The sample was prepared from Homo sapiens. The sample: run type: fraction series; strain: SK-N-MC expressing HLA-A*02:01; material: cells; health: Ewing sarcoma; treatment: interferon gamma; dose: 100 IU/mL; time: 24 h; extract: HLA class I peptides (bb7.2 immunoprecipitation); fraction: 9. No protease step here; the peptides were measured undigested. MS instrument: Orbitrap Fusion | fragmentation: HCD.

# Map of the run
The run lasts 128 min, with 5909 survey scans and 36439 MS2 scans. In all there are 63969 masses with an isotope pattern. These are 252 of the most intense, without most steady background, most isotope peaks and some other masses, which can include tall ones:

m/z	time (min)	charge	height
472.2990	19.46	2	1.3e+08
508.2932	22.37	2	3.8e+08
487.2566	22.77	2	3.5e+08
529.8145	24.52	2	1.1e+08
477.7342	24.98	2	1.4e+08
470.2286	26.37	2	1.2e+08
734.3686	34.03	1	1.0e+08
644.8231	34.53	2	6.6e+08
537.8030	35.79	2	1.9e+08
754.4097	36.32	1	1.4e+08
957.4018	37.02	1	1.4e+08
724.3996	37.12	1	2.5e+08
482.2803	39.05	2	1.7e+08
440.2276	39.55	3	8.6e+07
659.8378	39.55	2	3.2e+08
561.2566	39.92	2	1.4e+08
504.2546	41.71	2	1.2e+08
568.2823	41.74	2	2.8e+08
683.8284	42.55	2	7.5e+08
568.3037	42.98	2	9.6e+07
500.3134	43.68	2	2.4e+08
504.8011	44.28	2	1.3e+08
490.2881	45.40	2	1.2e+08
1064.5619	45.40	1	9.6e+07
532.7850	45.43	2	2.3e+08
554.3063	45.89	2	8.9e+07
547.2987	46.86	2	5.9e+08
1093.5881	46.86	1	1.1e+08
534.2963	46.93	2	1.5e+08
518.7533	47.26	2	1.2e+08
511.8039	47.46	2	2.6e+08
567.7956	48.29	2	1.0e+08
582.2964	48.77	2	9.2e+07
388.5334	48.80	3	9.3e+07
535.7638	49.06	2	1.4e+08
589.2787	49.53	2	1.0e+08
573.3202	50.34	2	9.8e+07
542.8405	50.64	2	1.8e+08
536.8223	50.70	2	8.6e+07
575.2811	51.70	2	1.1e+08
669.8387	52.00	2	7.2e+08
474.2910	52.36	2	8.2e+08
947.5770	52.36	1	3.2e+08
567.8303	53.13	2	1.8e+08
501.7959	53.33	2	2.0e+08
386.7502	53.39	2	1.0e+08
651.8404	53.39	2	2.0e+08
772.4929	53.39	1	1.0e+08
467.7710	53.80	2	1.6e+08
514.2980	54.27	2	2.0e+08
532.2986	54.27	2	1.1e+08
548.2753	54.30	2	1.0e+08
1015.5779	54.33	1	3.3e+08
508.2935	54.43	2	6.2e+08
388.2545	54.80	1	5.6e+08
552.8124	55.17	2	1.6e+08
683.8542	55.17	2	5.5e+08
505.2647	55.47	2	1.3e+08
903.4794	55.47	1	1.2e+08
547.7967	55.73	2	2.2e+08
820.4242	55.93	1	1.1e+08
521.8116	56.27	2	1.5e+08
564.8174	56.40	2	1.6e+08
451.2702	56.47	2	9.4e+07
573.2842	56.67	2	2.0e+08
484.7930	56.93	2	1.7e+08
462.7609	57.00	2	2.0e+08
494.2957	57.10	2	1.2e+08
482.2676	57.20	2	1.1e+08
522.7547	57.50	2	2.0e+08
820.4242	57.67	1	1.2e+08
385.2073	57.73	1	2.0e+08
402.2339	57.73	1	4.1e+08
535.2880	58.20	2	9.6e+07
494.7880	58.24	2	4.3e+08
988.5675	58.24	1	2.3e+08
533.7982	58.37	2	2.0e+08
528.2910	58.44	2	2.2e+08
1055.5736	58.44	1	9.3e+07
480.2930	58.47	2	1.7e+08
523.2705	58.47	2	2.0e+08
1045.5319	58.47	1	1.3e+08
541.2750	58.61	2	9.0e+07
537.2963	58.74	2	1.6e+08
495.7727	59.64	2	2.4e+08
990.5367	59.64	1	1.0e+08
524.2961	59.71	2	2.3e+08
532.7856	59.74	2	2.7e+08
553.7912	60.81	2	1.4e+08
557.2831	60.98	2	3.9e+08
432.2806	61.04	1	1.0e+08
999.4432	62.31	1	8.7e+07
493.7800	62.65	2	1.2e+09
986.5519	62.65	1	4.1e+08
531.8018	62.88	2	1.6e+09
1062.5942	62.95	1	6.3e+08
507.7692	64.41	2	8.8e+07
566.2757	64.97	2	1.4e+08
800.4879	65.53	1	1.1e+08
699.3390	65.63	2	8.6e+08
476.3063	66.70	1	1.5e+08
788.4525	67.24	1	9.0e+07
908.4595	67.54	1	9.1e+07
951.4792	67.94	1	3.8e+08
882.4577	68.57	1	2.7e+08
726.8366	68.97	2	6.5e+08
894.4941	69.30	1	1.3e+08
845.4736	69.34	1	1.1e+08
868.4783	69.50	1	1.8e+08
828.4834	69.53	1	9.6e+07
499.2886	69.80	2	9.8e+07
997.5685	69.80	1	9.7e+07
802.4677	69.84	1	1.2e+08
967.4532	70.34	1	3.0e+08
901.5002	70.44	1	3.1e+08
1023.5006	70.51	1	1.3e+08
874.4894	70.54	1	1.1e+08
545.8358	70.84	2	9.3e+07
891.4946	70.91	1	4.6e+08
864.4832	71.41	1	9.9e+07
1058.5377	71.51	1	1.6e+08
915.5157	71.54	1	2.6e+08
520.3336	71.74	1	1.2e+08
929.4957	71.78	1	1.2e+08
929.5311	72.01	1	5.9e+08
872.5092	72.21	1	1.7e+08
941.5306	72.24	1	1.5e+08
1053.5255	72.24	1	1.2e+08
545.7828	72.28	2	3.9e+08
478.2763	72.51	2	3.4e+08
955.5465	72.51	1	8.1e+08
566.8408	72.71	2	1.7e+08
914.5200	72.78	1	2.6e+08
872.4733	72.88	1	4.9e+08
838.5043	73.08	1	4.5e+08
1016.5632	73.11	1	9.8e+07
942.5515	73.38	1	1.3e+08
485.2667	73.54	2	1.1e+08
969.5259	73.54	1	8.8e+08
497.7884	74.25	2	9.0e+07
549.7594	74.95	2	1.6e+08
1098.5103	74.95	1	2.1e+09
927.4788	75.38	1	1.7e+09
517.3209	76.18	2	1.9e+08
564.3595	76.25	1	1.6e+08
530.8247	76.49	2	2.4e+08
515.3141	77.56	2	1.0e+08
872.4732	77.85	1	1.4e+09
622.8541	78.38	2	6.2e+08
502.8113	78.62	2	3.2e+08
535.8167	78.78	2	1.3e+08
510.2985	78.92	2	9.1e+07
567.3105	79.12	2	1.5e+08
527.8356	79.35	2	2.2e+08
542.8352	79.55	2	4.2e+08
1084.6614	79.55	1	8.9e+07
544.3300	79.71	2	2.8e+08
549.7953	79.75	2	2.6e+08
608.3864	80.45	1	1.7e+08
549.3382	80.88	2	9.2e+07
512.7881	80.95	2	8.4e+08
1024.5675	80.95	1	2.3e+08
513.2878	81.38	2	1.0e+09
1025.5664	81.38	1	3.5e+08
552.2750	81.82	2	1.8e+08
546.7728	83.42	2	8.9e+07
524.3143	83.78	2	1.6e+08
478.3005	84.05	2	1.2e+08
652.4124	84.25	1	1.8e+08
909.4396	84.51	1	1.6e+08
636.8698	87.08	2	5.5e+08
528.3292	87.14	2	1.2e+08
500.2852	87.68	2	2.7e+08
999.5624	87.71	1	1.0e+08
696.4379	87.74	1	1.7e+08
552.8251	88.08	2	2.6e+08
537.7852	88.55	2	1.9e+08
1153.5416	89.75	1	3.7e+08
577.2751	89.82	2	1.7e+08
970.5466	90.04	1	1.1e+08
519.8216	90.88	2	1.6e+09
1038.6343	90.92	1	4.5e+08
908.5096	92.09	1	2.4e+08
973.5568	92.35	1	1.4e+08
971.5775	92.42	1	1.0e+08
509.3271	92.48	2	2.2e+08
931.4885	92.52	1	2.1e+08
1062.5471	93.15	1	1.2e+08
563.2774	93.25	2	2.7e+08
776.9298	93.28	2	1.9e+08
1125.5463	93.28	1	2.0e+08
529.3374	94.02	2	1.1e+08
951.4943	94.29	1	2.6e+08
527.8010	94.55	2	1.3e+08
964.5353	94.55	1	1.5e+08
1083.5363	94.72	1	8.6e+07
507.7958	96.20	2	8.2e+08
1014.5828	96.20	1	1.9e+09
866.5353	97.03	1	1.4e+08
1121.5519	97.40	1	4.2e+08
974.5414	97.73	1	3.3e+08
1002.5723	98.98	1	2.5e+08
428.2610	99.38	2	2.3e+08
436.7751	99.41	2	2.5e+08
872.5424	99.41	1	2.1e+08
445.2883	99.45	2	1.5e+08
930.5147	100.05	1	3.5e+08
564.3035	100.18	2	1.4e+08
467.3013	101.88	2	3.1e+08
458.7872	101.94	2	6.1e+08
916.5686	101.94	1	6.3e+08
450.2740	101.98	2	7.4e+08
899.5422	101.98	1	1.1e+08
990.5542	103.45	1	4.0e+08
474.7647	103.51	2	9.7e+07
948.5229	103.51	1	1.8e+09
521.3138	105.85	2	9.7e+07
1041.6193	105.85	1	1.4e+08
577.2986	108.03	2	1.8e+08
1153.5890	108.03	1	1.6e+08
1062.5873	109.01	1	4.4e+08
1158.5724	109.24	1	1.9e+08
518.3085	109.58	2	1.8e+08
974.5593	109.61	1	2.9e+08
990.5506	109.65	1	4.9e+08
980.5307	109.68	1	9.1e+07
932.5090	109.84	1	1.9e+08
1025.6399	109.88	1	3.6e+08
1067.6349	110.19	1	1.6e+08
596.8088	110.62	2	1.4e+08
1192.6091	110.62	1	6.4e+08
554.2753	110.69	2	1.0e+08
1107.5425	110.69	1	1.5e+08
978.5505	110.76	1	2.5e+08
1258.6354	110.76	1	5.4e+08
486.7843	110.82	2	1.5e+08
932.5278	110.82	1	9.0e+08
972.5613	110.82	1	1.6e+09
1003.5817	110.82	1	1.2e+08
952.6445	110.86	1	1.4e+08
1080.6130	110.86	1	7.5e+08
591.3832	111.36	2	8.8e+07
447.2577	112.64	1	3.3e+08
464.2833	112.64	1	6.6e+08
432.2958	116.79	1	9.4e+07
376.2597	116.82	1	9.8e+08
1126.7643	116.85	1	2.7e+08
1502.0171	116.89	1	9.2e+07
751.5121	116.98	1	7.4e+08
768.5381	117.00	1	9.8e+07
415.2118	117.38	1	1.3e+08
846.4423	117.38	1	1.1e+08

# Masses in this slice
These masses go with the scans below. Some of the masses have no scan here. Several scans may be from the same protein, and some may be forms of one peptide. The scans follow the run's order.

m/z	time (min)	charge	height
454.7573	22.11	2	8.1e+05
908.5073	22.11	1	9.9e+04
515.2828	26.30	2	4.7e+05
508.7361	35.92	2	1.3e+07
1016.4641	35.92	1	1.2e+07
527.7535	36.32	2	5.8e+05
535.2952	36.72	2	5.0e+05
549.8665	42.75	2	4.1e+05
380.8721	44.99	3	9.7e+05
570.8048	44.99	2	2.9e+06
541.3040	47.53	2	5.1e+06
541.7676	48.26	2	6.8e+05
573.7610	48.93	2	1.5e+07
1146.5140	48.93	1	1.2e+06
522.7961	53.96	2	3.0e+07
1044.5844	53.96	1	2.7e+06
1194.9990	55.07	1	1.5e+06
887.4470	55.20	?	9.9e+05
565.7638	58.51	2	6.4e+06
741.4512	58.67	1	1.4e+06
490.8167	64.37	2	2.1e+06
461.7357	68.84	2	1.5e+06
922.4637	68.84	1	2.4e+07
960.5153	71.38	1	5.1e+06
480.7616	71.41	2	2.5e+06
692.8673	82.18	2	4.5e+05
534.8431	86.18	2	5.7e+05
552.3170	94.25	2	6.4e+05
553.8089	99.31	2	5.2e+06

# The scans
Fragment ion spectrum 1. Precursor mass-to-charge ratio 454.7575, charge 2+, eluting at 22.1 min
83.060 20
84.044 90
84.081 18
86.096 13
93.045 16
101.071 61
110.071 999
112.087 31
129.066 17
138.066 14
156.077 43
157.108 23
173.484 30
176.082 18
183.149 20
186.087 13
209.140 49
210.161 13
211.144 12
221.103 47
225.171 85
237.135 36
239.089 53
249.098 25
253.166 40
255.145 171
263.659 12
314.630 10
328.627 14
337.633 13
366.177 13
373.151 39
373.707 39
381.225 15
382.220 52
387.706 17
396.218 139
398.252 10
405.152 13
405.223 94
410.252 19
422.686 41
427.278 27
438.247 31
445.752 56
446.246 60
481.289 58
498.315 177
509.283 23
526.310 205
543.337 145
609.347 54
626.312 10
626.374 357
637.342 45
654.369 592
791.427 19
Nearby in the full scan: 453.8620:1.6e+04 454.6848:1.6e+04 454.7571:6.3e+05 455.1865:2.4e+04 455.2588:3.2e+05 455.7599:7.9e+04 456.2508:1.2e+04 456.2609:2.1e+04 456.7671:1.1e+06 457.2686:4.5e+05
Shortlist: {"RLAGGAQHV": "99%"}
Peak annotations: 255.145 y2 +HV, 398.252 b4, 526.310 b6 +GA, 263.659 b6++, 654.369 b7 +Q, 791.427 b8 +H, 396.218 b8++, 237.135 y2-H2O, 366.177 y3-NH3, 253.166 b2-NH3, 381.225 b4-NH3, 438.247 b5-NH3, 509.283 b6-NH3, 637.342 b7-NH3, 387.706 b8-NH3++, 498.315 a6, 626.374 a7, 445.752 precursor-H2O++, 446.246 precursor-NH3++, 129.066 int(AG), 186.087 int(AGG), 84.044 imm. Q-NH3, 86.096 imm. L/I, 101.071 imm. Q, 110.071 imm. H, 112.087 imm. R-NH3

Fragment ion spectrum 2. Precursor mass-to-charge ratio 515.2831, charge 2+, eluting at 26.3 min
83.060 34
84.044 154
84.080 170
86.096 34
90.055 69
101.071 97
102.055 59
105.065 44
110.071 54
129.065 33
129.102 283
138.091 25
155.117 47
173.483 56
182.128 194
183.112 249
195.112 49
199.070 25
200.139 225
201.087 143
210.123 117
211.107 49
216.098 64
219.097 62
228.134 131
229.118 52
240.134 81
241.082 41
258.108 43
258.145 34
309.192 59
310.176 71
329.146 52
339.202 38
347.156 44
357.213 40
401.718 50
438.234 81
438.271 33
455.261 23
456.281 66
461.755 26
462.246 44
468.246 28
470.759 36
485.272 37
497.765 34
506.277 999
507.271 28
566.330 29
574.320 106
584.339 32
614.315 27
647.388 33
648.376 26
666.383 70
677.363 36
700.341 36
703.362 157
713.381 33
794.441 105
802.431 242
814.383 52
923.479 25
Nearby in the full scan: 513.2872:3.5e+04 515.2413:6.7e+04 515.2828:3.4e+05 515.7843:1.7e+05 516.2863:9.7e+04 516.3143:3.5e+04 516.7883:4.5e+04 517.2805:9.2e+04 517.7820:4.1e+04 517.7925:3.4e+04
Shortlist: {"QVVEKVQEA": "99%"}
Peak annotations: 90.055 y1 +A, 219.097 y2 +E, 347.156 y3 +Q, 574.320 y5 +KV, 703.362 y6 +E, 802.431 y7 +V, 401.718 y7++, 228.134 b2 +QV, 584.339 b5 +VEK, 470.759 b8++ +VQE, 201.087 y2-H2O, 329.146 y3-H2O, 210.123 b2-H2O, 211.107 b2-NH3, 309.192 b3-H2O, 310.176 b3-NH3, 438.234 b4-H2O, 566.330 b5-H2O, 666.383 b6-NH3, 794.441 b7-NH3, 923.479 b8-NH3, 461.755 b8-H2O++, 462.246 b8-NH3++, 101.071 a1, 200.139 a2, 506.277 precursor-H2O++, 229.118 int(VE), 240.134 int(EK-H2O), 258.108 int(QE), 258.145 int(EK), 339.202 int(VEK-H2O), 357.213 int(VEK), 456.281 int(VVEK), 485.272 int(EKVQ), 84.044 imm. E-H2O, 84.080 imm. K-NH3, 102.055 imm. E

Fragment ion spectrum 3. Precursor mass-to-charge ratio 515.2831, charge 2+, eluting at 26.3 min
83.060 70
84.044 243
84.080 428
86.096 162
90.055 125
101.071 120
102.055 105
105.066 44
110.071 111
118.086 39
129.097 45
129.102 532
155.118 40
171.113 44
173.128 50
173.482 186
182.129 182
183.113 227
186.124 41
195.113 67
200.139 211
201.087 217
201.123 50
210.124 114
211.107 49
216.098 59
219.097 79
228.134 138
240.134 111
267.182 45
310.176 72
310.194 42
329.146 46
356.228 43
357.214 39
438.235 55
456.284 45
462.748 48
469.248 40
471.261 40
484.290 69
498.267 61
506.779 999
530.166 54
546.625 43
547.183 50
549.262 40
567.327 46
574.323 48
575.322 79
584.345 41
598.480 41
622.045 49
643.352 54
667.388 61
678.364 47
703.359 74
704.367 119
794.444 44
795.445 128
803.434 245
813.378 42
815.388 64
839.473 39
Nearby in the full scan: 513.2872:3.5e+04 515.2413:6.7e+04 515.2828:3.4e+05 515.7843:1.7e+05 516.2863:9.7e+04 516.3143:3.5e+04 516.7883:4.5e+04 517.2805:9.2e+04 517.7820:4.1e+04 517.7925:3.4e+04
The same precursor as scan 2 and at about the same time. Shared peaks include scan 2's b2, b5, y1, y2, y5 and y6.
Shortlist: {"QVVEKVQEA": "99%"}
Peak annotations: 90.055 y1 +A, 219.097 y2 +E, 574.323 y5 +KVQ, 703.359 y6 +E, 228.134 b2 +QV, 584.345 b5 +VEK, 201.087 y2-H2O, 329.146 y3-H2O, 210.124 b2-H2O, 211.107 b2-NH3, 310.176 b3-NH3, 438.235 b4-H2O, 794.444 b7-NH3, 101.071 a1, 200.139 a2, 356.228 int(KVQ), 357.214 int(VEK), 456.284 int(VVEK), 84.044 imm. E-H2O, 84.080 imm. K-NH3, 102.055 imm. E

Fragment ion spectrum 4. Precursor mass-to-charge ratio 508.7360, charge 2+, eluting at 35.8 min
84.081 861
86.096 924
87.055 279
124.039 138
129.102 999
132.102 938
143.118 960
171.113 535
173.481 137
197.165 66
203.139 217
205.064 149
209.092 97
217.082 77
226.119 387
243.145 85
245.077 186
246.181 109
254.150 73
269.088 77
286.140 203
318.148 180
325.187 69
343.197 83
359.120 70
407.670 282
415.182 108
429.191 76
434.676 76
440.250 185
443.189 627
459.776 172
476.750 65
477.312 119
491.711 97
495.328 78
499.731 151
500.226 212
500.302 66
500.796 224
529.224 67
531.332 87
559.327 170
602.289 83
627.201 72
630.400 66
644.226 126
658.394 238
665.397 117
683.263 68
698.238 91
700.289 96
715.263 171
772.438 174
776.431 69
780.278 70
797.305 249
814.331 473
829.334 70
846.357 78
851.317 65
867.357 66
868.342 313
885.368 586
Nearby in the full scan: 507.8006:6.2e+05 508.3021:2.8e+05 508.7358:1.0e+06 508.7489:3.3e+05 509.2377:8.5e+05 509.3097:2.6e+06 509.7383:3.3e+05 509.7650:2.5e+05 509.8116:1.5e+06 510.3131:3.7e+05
Shortlist: {"AVDENGNNAL": "99%"}
Peak annotations: 132.102 y1 +L, 203.139 y2 +A, 602.289 y6, 846.357 y8 +DE, 171.113 b2 +AV, 286.140 b3 +D, 415.182 b4 +E, 529.224 b5 +N, 700.289 b7 +GN, 814.331 b8 +N, 885.368 b9 +A, 829.334 y8-NH3, 683.263 b7-NH3, 797.305 b8-NH3, 867.357 b9-H2O, 868.342 b9-NH3, 143.118 a2, 499.731 precursor-H2O++, 500.226 precursor-NH3++, 217.082 int(DE-CO), 245.077 int(DE), 359.120 int(DEN), 86.096 imm. L/I, 87.055 imm. N
Probable second peptide in the scan: KLM[+15.9949]GIVNKV, 2+, precursor 509.31. Ions: 246.181 y2, 559.327 b5, 658.394 b6, 772.438 b7, 776.431 y7

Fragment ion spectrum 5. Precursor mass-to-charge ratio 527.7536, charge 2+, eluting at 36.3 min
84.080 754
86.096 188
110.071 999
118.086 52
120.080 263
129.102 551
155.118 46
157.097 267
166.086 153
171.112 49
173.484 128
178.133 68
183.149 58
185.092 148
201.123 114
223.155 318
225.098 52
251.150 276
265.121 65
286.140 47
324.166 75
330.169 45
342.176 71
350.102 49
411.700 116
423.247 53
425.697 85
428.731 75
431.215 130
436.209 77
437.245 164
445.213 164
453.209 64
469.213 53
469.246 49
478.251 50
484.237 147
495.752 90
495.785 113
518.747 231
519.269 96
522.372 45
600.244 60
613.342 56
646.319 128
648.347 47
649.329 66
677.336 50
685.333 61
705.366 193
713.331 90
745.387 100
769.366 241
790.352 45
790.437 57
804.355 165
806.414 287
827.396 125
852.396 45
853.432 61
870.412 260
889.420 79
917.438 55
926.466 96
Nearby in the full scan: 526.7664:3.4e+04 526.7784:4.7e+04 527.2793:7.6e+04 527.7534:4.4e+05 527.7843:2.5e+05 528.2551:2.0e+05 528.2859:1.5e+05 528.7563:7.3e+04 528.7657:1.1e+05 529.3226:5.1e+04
Shortlist: {"SPTGGRM[+15.9949]SVF": "99%"}
Peak annotations: 166.086 y1 +F, 769.366 y7, 870.412 y8 +T, 484.237 y9++ +P, 185.092 b2 +SP, 286.140 b3 +T, 790.352 b8, 889.420 b9 +V, 445.213 b9++, 648.347 y6-CH4SO, 705.366 y7-CH4SO, 806.414 y8-CH4SO, 852.396 y8-H2O, 436.209 b9-H2O++, 157.097 a2, 495.752 precursor-CH4SO++, 518.747 precursor-H2O++, 120.080 imm. F

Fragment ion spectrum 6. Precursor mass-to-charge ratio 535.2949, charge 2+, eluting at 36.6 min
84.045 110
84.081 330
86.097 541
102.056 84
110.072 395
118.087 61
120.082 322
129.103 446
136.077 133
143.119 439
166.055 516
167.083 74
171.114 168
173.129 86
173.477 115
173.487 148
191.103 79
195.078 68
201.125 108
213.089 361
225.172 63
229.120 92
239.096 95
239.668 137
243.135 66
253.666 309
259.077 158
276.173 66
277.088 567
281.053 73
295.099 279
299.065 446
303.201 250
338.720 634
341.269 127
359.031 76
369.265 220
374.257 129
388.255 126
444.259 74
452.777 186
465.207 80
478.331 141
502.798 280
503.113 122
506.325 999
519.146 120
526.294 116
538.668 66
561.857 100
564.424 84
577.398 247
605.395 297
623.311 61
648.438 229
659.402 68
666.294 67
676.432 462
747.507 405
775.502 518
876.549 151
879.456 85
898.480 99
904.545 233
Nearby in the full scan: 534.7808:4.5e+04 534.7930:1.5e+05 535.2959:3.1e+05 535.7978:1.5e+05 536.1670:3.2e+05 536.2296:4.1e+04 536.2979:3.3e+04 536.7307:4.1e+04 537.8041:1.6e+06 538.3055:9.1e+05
Shortlist: {"RLVHVAVEM[+15.9949]": "99%"}
Peak annotations: 166.055 y1 +M[+15.9949], 295.099 y2 +E, 465.207 y4 +AV, 369.265 b3 +RLV, 506.325 b4 +H, 253.666 b4++, 605.395 b5 +V, 303.201 b5++, 676.432 b6 +A, 338.720 b6++, 775.502 b7 +V, 388.255 b7++, 904.545 b8 +E, 452.777 b8++, 277.088 y2-H2O, 659.402 b6-NH3, 444.259 b8-NH3++, 341.269 a3, 478.331 a4, 577.398 a5, 648.438 a6, 747.507 a7, 876.549 a8, 526.294 precursor-H2O++, 143.119 int(VA-CO), 171.114 int(VA), 201.125 int(VE-CO), 229.120 int(VE), 84.045 imm. E-H2O, 86.097 imm. L/I, 102.056 imm. E, 110.072 imm. H

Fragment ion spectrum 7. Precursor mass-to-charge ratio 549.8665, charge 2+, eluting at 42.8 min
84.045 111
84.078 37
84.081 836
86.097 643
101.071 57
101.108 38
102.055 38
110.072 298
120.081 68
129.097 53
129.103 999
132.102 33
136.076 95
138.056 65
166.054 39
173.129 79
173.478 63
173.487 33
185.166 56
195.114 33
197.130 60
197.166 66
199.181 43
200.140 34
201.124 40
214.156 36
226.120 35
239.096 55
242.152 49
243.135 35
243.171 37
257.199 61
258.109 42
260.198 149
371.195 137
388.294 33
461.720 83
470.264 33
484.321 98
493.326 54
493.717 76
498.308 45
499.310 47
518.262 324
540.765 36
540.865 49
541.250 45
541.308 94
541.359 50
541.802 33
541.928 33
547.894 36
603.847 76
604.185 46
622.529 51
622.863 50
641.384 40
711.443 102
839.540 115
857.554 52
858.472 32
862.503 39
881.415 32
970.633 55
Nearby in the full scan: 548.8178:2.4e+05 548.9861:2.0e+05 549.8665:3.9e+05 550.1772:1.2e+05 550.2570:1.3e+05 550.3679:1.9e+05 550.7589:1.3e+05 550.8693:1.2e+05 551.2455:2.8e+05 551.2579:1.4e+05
Shortlist: {"KLQELVKKL": "98%"}
Peak annotations: 132.102 y1 +L, 260.198 y2 +K, 388.294 y3 +K, 857.554 y7, 970.633 y8 +L, 711.443 b6, 839.540 b7 +K, 484.321 b8++ +K, 243.171 y2-NH3, 101.108 a1, 540.865 precursor-H2O++, 541.359 precursor-NH3++, 371.195 int(LQE), 470.264 int(QELV), 84.045 imm. E-H2O, 84.081 imm. K-NH3, 86.097 imm. L/I, 101.071 imm. Q, 102.055 imm. E

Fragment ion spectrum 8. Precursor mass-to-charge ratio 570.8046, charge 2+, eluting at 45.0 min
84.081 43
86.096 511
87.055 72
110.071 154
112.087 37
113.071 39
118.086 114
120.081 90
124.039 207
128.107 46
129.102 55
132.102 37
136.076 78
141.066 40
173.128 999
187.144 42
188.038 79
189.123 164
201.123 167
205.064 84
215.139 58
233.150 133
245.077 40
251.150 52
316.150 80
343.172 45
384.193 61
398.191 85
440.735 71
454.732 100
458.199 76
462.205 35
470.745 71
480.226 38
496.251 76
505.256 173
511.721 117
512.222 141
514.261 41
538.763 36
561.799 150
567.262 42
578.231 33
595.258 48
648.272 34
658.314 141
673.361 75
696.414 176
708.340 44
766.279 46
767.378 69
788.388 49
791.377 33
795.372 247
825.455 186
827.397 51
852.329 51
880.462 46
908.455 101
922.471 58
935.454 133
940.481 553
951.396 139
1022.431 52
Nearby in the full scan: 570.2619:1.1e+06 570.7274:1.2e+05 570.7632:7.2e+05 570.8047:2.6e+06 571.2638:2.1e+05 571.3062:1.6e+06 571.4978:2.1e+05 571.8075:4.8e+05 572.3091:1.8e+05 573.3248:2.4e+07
Shortlist: {"SLDEGRHLTL": "99%"}
Peak annotations: 132.102 y1 +L, 233.150 y2 +T, 696.414 y6, 825.455 y7 +E, 940.481 y8 +D, 470.745 y8++, 201.123 b2 +SL, 316.150 b3 +D, 658.314 b6 +EGR, 795.372 b7 +H, 398.191 b7++, 908.455 b8 +L, 454.732 b8++, 505.256 b9++ +T, 215.139 y2-H2O, 922.471 y8-H2O, 496.251 b9-H2O++, 173.128 a2, 767.378 a7, 880.462 a8, 561.799 precursor-H2O++, 245.077 int(DE), 251.150 int(HL), 343.172 int(EGR), 458.199 int(DEGR), 86.096 imm. L/I, 110.071 imm. H, 112.087 imm. R-NH3
Probable second peptide in the scan: GM[+15.9949]FDNRDVAV, 2+, precursor 570.26. Ions: 118.086 y1, 189.123 y2, 205.064 b2, 673.361 y6, 788.388 y7, 852.329 b7, 935.454 y8, 951.396 b8, 1022.431 b9

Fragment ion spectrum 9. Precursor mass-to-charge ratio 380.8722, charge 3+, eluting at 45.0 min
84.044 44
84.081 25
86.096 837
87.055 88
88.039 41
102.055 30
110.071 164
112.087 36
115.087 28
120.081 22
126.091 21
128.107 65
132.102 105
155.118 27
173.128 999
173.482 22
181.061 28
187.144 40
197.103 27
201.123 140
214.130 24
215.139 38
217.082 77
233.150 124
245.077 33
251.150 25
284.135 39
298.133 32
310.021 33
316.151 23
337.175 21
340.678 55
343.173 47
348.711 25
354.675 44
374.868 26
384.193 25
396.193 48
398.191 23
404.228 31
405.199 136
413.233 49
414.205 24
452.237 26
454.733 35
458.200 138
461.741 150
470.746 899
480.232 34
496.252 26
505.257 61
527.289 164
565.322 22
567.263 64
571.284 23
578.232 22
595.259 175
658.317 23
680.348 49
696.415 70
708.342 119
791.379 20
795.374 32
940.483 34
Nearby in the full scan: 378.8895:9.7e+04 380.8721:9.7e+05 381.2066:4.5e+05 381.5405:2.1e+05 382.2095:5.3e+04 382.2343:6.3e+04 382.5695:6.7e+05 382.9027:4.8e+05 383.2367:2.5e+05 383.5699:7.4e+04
The same neutral mass as scan 8, in a different charge state and at about the same time. Shared peaks include scan 8's b7++, b8++, b9++, y1, y2, y6, y8 and y8++.
Shortlist: {"SLDEGRHLTL": "99%"}
Peak annotations: 132.102 y1 +L, 233.150 y2 +T, 696.415 y6, 348.711 y6++, 413.233 y7++ +E, 940.483 y8 +D, 470.746 y8++, 527.289 y9++ +L, 201.123 b2 +SL, 316.151 b3 +D, 658.317 b6 +EGR, 795.374 b7 +H, 398.191 b7++, 454.733 b8++ +L, 505.257 b9++ +T, 215.139 y2-H2O, 404.228 y7-H2O++, 461.741 y8-H2O++, 496.252 b9-H2O++, 173.128 a2, 374.868 precursor-H2O+++, 214.130 int(GR), 217.082 int(DE-CO), 245.077 int(DE), 251.150 int(HL), 343.173 int(EGR), 458.200 int(DEGR), 480.232 int(EGRH), 84.044 imm. E-H2O, 86.096 imm. L/I, 88.039 imm. D, 102.055 imm. E, 110.071 imm. H, 112.087 imm. R-NH3

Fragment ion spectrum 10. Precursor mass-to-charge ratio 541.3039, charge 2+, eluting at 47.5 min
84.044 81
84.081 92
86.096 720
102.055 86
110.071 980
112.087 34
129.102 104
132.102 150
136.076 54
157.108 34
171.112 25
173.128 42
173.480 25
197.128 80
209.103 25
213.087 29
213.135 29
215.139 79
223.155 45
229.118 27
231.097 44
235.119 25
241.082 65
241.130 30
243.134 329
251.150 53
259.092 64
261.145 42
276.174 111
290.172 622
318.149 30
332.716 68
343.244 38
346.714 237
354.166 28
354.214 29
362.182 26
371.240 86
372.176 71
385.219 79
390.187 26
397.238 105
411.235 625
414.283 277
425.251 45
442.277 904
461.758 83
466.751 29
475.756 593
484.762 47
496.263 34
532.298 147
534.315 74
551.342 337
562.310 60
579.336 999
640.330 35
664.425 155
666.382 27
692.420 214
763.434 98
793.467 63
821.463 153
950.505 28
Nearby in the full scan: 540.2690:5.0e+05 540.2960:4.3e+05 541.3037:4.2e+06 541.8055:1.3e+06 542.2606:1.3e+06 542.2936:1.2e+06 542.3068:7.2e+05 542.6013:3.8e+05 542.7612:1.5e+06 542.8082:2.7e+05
Shortlist: {"RTLAHLEEL": "99%"}
Peak annotations: 132.102 y1 +L, 261.145 y2 +E, 390.187 y3 +E, 640.330 y5 +HL, 371.240 b3 +RTL, 442.277 b4 +A, 579.336 b5 +H, 290.172 b5++, 692.420 b6 +L, 346.714 b6++, 821.463 b7 +E, 411.235 b7++, 950.505 b8 +E, 475.756 b8++, 243.134 y2-H2O, 372.176 y3-H2O, 241.130 b2-NH3, 354.214 b3-NH3, 425.251 b4-NH3, 562.310 b5-NH3, 466.751 b8-H2O++, 343.244 a3, 414.283 a4, 551.342 a5, 664.425 a6, 793.467 a7, 532.298 precursor-H2O++, 197.128 int(TL-H2O), 209.103 int(AH), 215.139 int(TL), 223.155 int(HL-CO), 231.097 int(EE-CO), 241.082 int(EE-H2O), 251.150 int(HL), 259.092 int(EE), 84.044 imm. E-H2O, 86.096 imm. L/I, 102.055 imm. E, 110.071 imm. H, 112.087 imm. R-NH3

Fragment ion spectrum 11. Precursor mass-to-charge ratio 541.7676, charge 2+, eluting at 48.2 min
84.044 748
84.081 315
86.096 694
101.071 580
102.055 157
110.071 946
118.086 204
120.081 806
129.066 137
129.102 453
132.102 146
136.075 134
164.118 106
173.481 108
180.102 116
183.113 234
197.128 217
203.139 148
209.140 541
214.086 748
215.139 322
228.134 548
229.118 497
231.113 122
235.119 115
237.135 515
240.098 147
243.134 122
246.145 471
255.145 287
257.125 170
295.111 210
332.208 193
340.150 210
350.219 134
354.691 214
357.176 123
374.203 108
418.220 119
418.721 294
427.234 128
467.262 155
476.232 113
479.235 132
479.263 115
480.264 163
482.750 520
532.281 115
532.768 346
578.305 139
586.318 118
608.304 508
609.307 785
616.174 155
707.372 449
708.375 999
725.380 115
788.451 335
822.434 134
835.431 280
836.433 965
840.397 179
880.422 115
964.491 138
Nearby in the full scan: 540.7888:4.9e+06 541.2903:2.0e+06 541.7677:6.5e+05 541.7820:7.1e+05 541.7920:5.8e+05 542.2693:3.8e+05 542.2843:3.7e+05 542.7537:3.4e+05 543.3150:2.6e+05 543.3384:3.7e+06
Shortlist: {"ELDFVSHHV": "99%"}
Peak annotations: 118.086 y1 +V, 255.145 y2 +H, 479.235 y4 +SH, 578.305 y5 +V, 840.397 y7 +DF, 243.134 b2 +EL, 340.150 b3-H2O, 102.055 a1, 215.139 a2, 84.044 imm. E-H2O, 86.096 imm. L/I, 110.071 imm. H, 120.081 imm. F
Probable second peptide in the scan: HVLEEVQQV, 2+, precursor 540.79. Ions: 237.135 b2, 246.145 y2, 350.219 b3, 374.203 y3, 479.263 b4, 608.304 b5, 707.372 b6, 835.431 b7

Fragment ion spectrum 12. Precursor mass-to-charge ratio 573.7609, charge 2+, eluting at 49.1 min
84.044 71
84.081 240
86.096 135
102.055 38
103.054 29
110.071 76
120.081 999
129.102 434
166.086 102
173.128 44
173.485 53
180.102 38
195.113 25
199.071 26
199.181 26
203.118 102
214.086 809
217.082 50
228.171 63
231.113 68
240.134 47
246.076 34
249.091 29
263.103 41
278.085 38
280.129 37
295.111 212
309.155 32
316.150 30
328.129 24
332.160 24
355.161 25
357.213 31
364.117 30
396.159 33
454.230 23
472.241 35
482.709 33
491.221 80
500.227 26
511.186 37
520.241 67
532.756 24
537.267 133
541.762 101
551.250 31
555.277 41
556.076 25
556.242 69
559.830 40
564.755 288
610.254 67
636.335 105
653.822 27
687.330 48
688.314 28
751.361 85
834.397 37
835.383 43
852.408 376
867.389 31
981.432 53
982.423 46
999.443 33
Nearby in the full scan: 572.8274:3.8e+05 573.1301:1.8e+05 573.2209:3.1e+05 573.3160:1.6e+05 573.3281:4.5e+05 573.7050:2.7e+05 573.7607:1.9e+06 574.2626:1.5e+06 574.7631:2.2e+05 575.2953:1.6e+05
Shortlist: {"FM[+15.9949]TDVKENF": "99%"}
Peak annotations: 166.086 y1 +F, 280.129 y2 +N, 537.267 y4 +KE, 636.335 y5 +V, 751.361 y6 +D, 852.408 y7 +T, 999.443 y8 +M[+15.9949], 500.227 y8++, 295.111 b2 +FM[+15.9949], 396.159 b3 +T, 511.186 b4 +D, 610.254 b5 +V, 867.389 b7 +KE, 981.432 b8 +N, 491.221 b8++, 263.103 y2-NH3, 520.241 y4-NH3, 834.397 y7-H2O, 835.383 y7-NH3, 982.423 y8-NH3, 231.113 b2-CH4SO, 332.160 b3-CH4SO, 482.709 b8-NH3++, 541.762 precursor-CH4SO++, 564.755 precursor-H2O++, 199.071 int(TD-H2O), 217.082 int(TD), 228.171 int(VK), 249.091 int(M[+15.9949]T), 316.150 int(TDV), 357.213 int(VKE), 364.117 int(M[+15.9949]TD), 472.241 int(DVKE), 84.044 imm. E-H2O, 84.081 imm. K-NH3, 102.055 imm. E, 120.081 imm. F

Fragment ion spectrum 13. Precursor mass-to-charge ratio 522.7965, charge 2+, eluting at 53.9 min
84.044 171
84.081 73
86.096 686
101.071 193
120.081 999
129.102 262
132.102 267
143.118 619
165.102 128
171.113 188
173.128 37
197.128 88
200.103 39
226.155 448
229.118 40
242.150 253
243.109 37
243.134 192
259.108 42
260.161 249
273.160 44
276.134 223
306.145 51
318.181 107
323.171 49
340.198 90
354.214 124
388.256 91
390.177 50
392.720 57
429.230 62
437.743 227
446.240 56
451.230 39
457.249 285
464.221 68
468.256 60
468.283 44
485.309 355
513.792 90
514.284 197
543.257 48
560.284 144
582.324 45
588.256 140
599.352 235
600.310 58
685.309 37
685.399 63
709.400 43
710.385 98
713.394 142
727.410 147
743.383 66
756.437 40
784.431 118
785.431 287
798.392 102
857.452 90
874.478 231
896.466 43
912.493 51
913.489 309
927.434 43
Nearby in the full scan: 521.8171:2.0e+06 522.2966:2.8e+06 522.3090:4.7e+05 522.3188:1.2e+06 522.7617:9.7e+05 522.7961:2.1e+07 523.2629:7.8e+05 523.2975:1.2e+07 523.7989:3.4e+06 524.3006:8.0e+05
Shortlist: {"GLFQNPKQI": "99%"}
Peak annotations: 132.102 y1 +I, 260.161 y2 +Q, 388.256 y3 +K, 485.309 y4 +P, 599.352 y5 +N, 727.410 y6 +Q, 874.478 y7 +F, 437.743 y7++, 171.113 b2 +GL, 318.181 b3 +F, 446.240 b4 +Q, 560.284 b5 +N, 785.431 b7 +PK, 913.489 b8 +Q, 457.249 b8++, 242.150 y2-H2O, 243.134 y2-NH3, 468.283 y4-NH3, 582.324 y5-NH3, 710.385 y6-NH3, 857.452 y7-NH3, 429.230 y7-NH3++, 543.257 b5-NH3, 896.466 b8-NH3, 143.118 a2, 513.792 precursor-H2O++, 514.284 precursor-NH3++, 226.155 int(PK), 243.109 int(QN), 276.134 int(FQ), 340.198 int(NPK), 354.214 int(PKQ), 390.177 int(FQN), 468.256 int(QNPK), 84.044 imm. Q-NH3, 84.081 imm. K-NH3, 86.096 imm. L/I, 101.071 imm. Q, 120.081 imm. F

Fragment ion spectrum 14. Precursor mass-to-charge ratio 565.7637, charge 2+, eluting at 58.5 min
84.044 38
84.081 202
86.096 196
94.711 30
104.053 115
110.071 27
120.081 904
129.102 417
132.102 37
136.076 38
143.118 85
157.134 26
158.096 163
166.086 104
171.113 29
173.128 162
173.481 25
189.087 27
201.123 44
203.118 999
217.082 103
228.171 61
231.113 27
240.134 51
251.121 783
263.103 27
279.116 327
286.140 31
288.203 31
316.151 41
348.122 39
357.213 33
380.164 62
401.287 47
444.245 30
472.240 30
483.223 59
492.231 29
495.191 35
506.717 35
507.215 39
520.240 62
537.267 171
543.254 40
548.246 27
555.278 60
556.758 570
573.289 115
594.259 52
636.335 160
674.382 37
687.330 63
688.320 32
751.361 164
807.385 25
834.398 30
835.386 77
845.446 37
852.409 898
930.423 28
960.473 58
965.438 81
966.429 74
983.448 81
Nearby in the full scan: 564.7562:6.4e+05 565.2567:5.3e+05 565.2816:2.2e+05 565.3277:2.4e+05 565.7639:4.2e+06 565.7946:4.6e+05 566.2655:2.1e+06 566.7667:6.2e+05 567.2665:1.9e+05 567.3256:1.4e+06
Against scan 12, this peptide measures about 15.99 Da lighter. The peaks in common include that scan's y1, y4, y5, y6 and y7. Moved by the same mass: scan 12's b2 to 279.116, b3 to 380.164, b4 to 495.191, b5 to 594.259, b8 to 965.438.
Shortlist: {"FMTDVKENF": "99%"}
Peak annotations: 166.086 y1 +F, 537.267 y4 +KEN, 636.335 y5 +V, 751.361 y6 +D, 852.409 y7 +T, 983.448 y8 +M, 492.231 y8++, 279.116 b2 +FM, 380.164 b3 +T, 495.191 b4 +D, 594.259 b5 +V, 965.438 b8 +KEN, 483.223 b8++, 263.103 y2-NH3, 520.240 y4-NH3, 834.398 y7-H2O, 835.386 y7-NH3, 966.429 y8-NH3, 251.121 a2, 556.758 precursor-H2O++, 189.087 int(TD-CO), 217.082 int(TD), 228.171 int(VK), 316.151 int(TDV), 348.122 int(MTD), 357.213 int(VKE), 444.245 int(TDVK), 472.240 int(DVKE), 84.044 imm. E-H2O, 84.081 imm. K-NH3, 104.053 imm. M, 120.081 imm. F
Probable second peptide in the scan: GLDGNSADLRL, 2+, precursor 565.79. Ions: 132.102 y1, 171.113 b2, 286.140 b3, 288.203 y2, 401.287 y3, 674.382 y6, 845.446 y8, 960.473 y9

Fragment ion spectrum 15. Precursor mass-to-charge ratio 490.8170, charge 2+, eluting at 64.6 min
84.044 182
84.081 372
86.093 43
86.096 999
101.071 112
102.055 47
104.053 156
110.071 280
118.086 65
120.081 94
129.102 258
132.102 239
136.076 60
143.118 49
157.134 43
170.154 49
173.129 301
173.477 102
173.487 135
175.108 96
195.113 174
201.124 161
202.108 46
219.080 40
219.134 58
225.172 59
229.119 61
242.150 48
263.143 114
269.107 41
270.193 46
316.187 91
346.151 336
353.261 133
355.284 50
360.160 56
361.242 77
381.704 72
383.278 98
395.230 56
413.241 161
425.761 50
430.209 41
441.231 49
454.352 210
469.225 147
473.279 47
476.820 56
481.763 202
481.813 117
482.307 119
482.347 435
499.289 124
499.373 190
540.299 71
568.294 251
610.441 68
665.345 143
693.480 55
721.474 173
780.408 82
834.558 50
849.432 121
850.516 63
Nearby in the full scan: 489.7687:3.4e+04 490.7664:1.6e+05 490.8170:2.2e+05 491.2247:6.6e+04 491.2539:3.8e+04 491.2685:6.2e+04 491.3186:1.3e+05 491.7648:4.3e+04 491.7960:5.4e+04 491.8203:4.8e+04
Shortlist: {"RLIVLPNGV": "95%"}
Peak annotations: 118.086 y1 +V, 175.108 y2 +G, 499.289 y5 +LPN, 270.193 b2 +RL, 383.278 b3 +I, 482.347 b4 +V, 355.284 a3, 454.352 a4, 481.813 precursor-H2O++, 482.307 precursor-NH3++, 86.096 imm. L/I

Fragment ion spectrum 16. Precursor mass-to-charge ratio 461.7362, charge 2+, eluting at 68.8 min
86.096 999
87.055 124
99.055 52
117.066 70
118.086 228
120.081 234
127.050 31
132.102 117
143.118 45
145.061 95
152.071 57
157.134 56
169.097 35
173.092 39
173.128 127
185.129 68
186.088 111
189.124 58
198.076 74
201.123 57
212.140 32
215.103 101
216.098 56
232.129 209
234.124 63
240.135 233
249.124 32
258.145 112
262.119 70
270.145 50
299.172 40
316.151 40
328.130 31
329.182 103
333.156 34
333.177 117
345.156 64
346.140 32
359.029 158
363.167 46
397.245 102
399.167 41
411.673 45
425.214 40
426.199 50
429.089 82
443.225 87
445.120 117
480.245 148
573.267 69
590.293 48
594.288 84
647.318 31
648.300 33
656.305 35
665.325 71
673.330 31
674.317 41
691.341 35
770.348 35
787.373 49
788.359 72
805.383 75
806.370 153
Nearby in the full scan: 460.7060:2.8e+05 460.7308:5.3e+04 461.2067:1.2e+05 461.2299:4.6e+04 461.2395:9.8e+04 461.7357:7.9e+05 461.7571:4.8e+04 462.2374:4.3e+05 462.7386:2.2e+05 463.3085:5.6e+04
Shortlist: {"GSIANFTNV": "99%"}
Peak annotations: 118.086 y1 +V, 232.129 y2 +N, 333.177 y3 +T, 480.245 y4 +F, 594.288 y5 +N, 665.325 y6 +A, 145.061 b2 +GS, 258.145 b3 +I, 329.182 b4 +A, 443.225 b5 +N, 590.293 b6 +F, 691.341 b7 +T, 805.383 b8 +N, 215.103 y2-NH3, 316.151 y3-NH3, 647.318 y6-H2O, 648.300 y6-NH3, 127.050 b2-H2O, 240.135 b3-H2O, 425.214 b5-H2O, 426.199 b5-NH3, 573.267 b6-NH3, 673.330 b7-H2O, 674.317 b7-NH3, 787.373 b8-H2O, 788.359 b8-NH3, 117.066 a2, 157.134 int(IA-CO), 173.128 int(SI-CO), 185.129 int(IA), 186.088 int(AN), 201.123 int(SI), 216.098 int(TN), 234.124 int(NF-CO), 249.124 int(FT), 262.119 int(NF), 299.172 int(IAN), 333.156 int(ANF), 345.156 int(NFT-H2O), 363.167 int(NFT), 86.096 imm. L/I, 87.055 imm. N, 120.081 imm. F

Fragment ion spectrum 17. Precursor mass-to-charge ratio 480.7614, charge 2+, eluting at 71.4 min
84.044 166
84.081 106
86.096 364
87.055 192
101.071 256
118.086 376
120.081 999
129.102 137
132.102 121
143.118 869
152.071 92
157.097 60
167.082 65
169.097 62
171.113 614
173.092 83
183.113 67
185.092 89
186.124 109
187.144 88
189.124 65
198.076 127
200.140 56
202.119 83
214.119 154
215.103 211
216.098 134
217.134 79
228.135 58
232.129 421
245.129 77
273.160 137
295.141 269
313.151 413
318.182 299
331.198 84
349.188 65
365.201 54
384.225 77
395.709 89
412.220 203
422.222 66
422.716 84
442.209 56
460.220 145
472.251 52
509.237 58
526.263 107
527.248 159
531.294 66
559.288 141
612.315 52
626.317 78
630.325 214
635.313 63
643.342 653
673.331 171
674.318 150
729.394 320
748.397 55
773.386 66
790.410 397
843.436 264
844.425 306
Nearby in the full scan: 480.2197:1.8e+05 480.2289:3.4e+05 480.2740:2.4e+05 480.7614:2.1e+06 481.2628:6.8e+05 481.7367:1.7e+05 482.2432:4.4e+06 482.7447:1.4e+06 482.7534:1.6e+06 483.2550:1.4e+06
Shortlist: {"AVFPSQVNV": "99%"}
Peak annotations: 118.086 y1 +V, 232.129 y2 +N, 331.198 y3 +V, 643.342 y6 +PSQ, 790.410 y7 +F, 171.113 b2 +AV, 318.182 b3 +F, 630.325 b6 +PSQ, 729.394 b7 +V, 843.436 b8 +N, 214.119 y2-H2O, 215.103 y2-NH3, 626.317 y6-NH3, 773.386 y7-NH3, 612.315 b6-H2O, 143.118 a2, 472.251 precursor-NH3++, 157.097 int(PS-CO), 167.082 int(PS-H2O), 185.092 int(PS), 200.140 int(QV-CO), 216.098 int(SQ), 217.134 int(FP-CO), 228.135 int(QV), 245.129 int(FP), 295.141 int(PSQ-H2O), 313.151 int(PSQ), 412.220 int(PSQV), 460.220 int(FPSQ), 526.263 int(PSQVN), 84.044 imm. Q-NH3, 87.055 imm. N, 101.071 imm. Q, 120.081 imm. F

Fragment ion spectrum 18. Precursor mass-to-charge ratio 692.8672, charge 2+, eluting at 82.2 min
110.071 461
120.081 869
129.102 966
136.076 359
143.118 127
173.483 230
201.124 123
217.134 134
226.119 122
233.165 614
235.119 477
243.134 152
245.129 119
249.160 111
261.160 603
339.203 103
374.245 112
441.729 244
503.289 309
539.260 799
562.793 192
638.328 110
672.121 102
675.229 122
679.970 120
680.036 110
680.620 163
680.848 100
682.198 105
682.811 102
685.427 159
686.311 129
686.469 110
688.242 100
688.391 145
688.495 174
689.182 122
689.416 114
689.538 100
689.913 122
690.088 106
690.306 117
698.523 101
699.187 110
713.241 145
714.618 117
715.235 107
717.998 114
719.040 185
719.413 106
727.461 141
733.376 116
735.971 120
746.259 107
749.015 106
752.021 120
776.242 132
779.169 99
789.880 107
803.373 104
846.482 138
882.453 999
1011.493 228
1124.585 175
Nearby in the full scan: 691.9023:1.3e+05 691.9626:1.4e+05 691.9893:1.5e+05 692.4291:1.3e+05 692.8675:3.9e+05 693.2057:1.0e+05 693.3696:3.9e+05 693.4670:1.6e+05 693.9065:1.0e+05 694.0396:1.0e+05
Shortlist: {"FLIEPFVPHSQA": "90%"}
Peak annotations: 539.260 y5, 638.328 y6 +V, 882.453 y8 +PF, 441.729 y8++, 1011.493 y9 +E, 1124.585 y10 +I, 562.793 y10++, 261.160 b2 +FL, 374.245 b3 +I, 503.289 b4 +E, 846.482 b7 +PFV, 233.165 a2, 217.134 int(PF-CO), 235.119 int(PH), 243.134 int(IE), 245.129 int(PF), 110.071 imm. H, 120.081 imm. F

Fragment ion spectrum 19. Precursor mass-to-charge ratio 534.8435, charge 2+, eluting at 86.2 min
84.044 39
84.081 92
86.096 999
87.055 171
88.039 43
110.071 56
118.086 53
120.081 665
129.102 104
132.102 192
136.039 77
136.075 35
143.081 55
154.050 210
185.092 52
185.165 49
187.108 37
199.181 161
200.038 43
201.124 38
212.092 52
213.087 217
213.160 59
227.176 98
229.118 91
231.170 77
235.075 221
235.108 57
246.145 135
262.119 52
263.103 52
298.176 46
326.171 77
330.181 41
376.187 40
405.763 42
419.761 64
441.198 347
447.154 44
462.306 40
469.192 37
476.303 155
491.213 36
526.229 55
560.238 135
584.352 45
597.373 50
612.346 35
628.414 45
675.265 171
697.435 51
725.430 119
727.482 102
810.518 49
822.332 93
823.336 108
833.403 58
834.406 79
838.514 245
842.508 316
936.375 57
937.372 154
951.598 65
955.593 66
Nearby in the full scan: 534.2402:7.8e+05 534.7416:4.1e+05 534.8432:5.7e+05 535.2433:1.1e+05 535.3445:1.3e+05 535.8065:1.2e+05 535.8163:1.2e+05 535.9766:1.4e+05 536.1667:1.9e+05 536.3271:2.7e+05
Shortlist: {"ILDVRQILV": "99%"}
Peak annotations: 118.086 y1 +V, 231.170 y2 +L, 628.414 y5 +RQI, 727.482 y6 +V, 842.508 y7 +D, 955.593 y8 +L, 227.176 b2 +IL, 597.373 b5 +DVR, 725.430 b6 +Q, 838.514 b7 +I, 419.761 b7++, 951.598 b8 +L, 476.303 b8++, 213.160 y2-H2O, 199.181 a2, 697.435 a6, 810.518 a7, 84.044 imm. Q-NH3, 86.096 imm. L/I, 88.039 imm. D

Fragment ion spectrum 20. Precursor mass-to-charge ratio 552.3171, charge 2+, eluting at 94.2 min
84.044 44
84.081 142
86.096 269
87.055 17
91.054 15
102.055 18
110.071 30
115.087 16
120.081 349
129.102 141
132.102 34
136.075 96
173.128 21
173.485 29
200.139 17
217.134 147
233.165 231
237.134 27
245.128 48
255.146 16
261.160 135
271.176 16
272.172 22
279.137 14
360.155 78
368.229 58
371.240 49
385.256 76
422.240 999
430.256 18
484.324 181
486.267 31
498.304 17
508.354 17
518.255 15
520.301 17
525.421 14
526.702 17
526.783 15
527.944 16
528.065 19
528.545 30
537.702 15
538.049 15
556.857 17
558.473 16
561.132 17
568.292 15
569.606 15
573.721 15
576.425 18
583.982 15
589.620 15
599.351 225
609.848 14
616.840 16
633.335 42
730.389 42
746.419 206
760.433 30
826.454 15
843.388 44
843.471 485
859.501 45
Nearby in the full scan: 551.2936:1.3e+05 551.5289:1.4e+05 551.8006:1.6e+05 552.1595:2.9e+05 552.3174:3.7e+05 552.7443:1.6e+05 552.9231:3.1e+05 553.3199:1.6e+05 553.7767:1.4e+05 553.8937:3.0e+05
Shortlist: {"FLPFDVPRL": "98%"}
Peak annotations: 132.102 y1 +L, 385.256 y3 +PR, 484.324 y4 +V, 599.351 y5 +D, 746.419 y6 +F, 843.471 y7 +P, 422.240 y7++, 261.160 b2 +FL, 271.176 y2-NH3, 368.229 y3-NH3, 233.165 a2, 217.134 int(PF-CO), 245.128 int(PF), 360.155 int(PFD), 86.096 imm. L/I, 120.081 imm. F

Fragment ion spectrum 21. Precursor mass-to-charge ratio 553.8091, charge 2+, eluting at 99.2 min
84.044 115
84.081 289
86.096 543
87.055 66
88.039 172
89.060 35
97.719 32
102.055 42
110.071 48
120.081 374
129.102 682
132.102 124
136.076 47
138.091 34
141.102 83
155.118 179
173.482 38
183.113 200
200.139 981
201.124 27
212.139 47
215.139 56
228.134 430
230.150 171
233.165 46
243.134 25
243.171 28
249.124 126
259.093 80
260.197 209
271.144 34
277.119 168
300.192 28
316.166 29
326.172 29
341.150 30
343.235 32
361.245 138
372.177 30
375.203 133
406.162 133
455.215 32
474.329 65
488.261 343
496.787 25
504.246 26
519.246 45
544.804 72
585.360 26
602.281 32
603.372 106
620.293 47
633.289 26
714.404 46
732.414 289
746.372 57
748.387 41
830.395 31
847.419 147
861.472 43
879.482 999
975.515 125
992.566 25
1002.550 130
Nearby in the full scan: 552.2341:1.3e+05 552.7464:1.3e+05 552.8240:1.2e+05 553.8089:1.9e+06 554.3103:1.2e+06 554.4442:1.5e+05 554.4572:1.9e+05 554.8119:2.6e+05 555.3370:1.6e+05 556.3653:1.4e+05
Shortlist: {"NLFEELTKL": "99%"}
Peak annotations: 132.102 y1 +L, 260.197 y2 +K, 361.245 y3 +T, 474.329 y4 +L, 603.372 y5 +E, 732.414 y6 +E, 879.482 y7 +F, 992.566 y8 +L, 496.787 y8++, 228.134 b2 +NL, 375.203 b3 +F, 504.246 b4 +E, 633.289 b5 +E, 746.372 b6 +L, 847.419 b7 +T, 975.515 b8 +K, 488.261 b8++, 243.171 y2-NH3, 343.235 y3-H2O, 585.360 y5-H2O, 714.404 y6-H2O, 861.472 y7-H2O, 830.395 b7-NH3, 87.055 a1, 200.139 a2, 544.804 precursor-H2O++, 212.139 int(TK-H2O), 215.139 int(LT), 230.150 int(TK), 243.134 int(EL), 249.124 int(FE-CO), 259.093 int(EE), 277.119 int(FE), 372.177 int(EEL), 406.162 int(FEE), 519.246 int(LFEE), 84.044 imm. E-H2O, 84.081 imm. K-NH3, 86.096 imm. L/I, 102.055 imm. E, 120.081 imm. F

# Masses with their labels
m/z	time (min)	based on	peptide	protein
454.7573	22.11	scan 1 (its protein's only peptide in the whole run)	RLAGGAQHV	WWTR1 (rests on one peptide)
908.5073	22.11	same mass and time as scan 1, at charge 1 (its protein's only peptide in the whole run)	RLAGGAQHV	WWTR1 (rests on one peptide)
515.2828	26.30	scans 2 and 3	QVVEKVQEA	HELZ2
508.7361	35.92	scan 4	AVDENGNNAL	ANKFY1
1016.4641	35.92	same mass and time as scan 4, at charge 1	AVDENGNNAL	ANKFY1
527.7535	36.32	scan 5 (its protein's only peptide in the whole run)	SPTGGRM[+15.9949]SVF	SEC24A (rests on one peptide)
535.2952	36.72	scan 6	RLVHVAVEM[+15.9949]	DDX54
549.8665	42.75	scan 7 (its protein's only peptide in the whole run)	KLQELVKKL	SLAIN2 (rests on one peptide)
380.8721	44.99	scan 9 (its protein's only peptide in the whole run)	SLDEGRHLTL	RC3H2 (rests on one peptide)
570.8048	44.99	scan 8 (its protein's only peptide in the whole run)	SLDEGRHLTL	RC3H2 (rests on one peptide)
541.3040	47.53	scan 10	RTLAHLEEL	BRAT1
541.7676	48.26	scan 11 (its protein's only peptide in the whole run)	ELDFVSHHV	NUCB1 (rests on one peptide)
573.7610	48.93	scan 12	FM[+15.9949]TDVKENF	ZNF292
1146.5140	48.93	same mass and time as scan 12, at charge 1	FM[+15.9949]TDVKENF	ZNF292
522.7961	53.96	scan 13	GLFQNPKQI	CCS
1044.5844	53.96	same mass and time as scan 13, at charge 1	GLFQNPKQI	CCS
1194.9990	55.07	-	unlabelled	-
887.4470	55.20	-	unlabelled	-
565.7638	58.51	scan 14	FMTDVKENF	ZNF292
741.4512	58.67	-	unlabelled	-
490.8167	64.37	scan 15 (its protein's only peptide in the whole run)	RLIVLPNGV	IGDCC4 (rests on one peptide)
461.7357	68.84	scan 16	GSIANFTNV	ACLY
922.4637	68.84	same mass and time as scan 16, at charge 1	GSIANFTNV	ACLY
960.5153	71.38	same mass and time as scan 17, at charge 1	AVFPSQVNV	ZNF292
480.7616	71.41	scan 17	AVFPSQVNV	ZNF292
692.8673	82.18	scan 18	FLIEPFVPHSQA	ACLY
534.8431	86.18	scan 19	ILDVRQILV	HELZ2
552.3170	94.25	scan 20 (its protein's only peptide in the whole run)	FLPFDVPRL	TMEM79 (rests on one peptide)
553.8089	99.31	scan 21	NLFEELTKL	GBF1

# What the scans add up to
- Scans 2, 3 and 19: 2 peptides of 3'-5' exoribonuclease HELZ2 (HELZ2, Q9BYK8). These scans cover residues 1053-1061 and 2598-2606 of its 2896 residues.
- Scans 12, 14 and 17: 2 peptides of Zinc finger protein 292 (ZNF292, O60281). These scans cover residues 1318-1326 and 1698-1706 of its 2723 residues.
- Scans 16 and 18: 2 peptides of ATP-citrate synthase (ACLY, P53396). These scans cover residues 105-116 and 342-350 of its 1101 residues.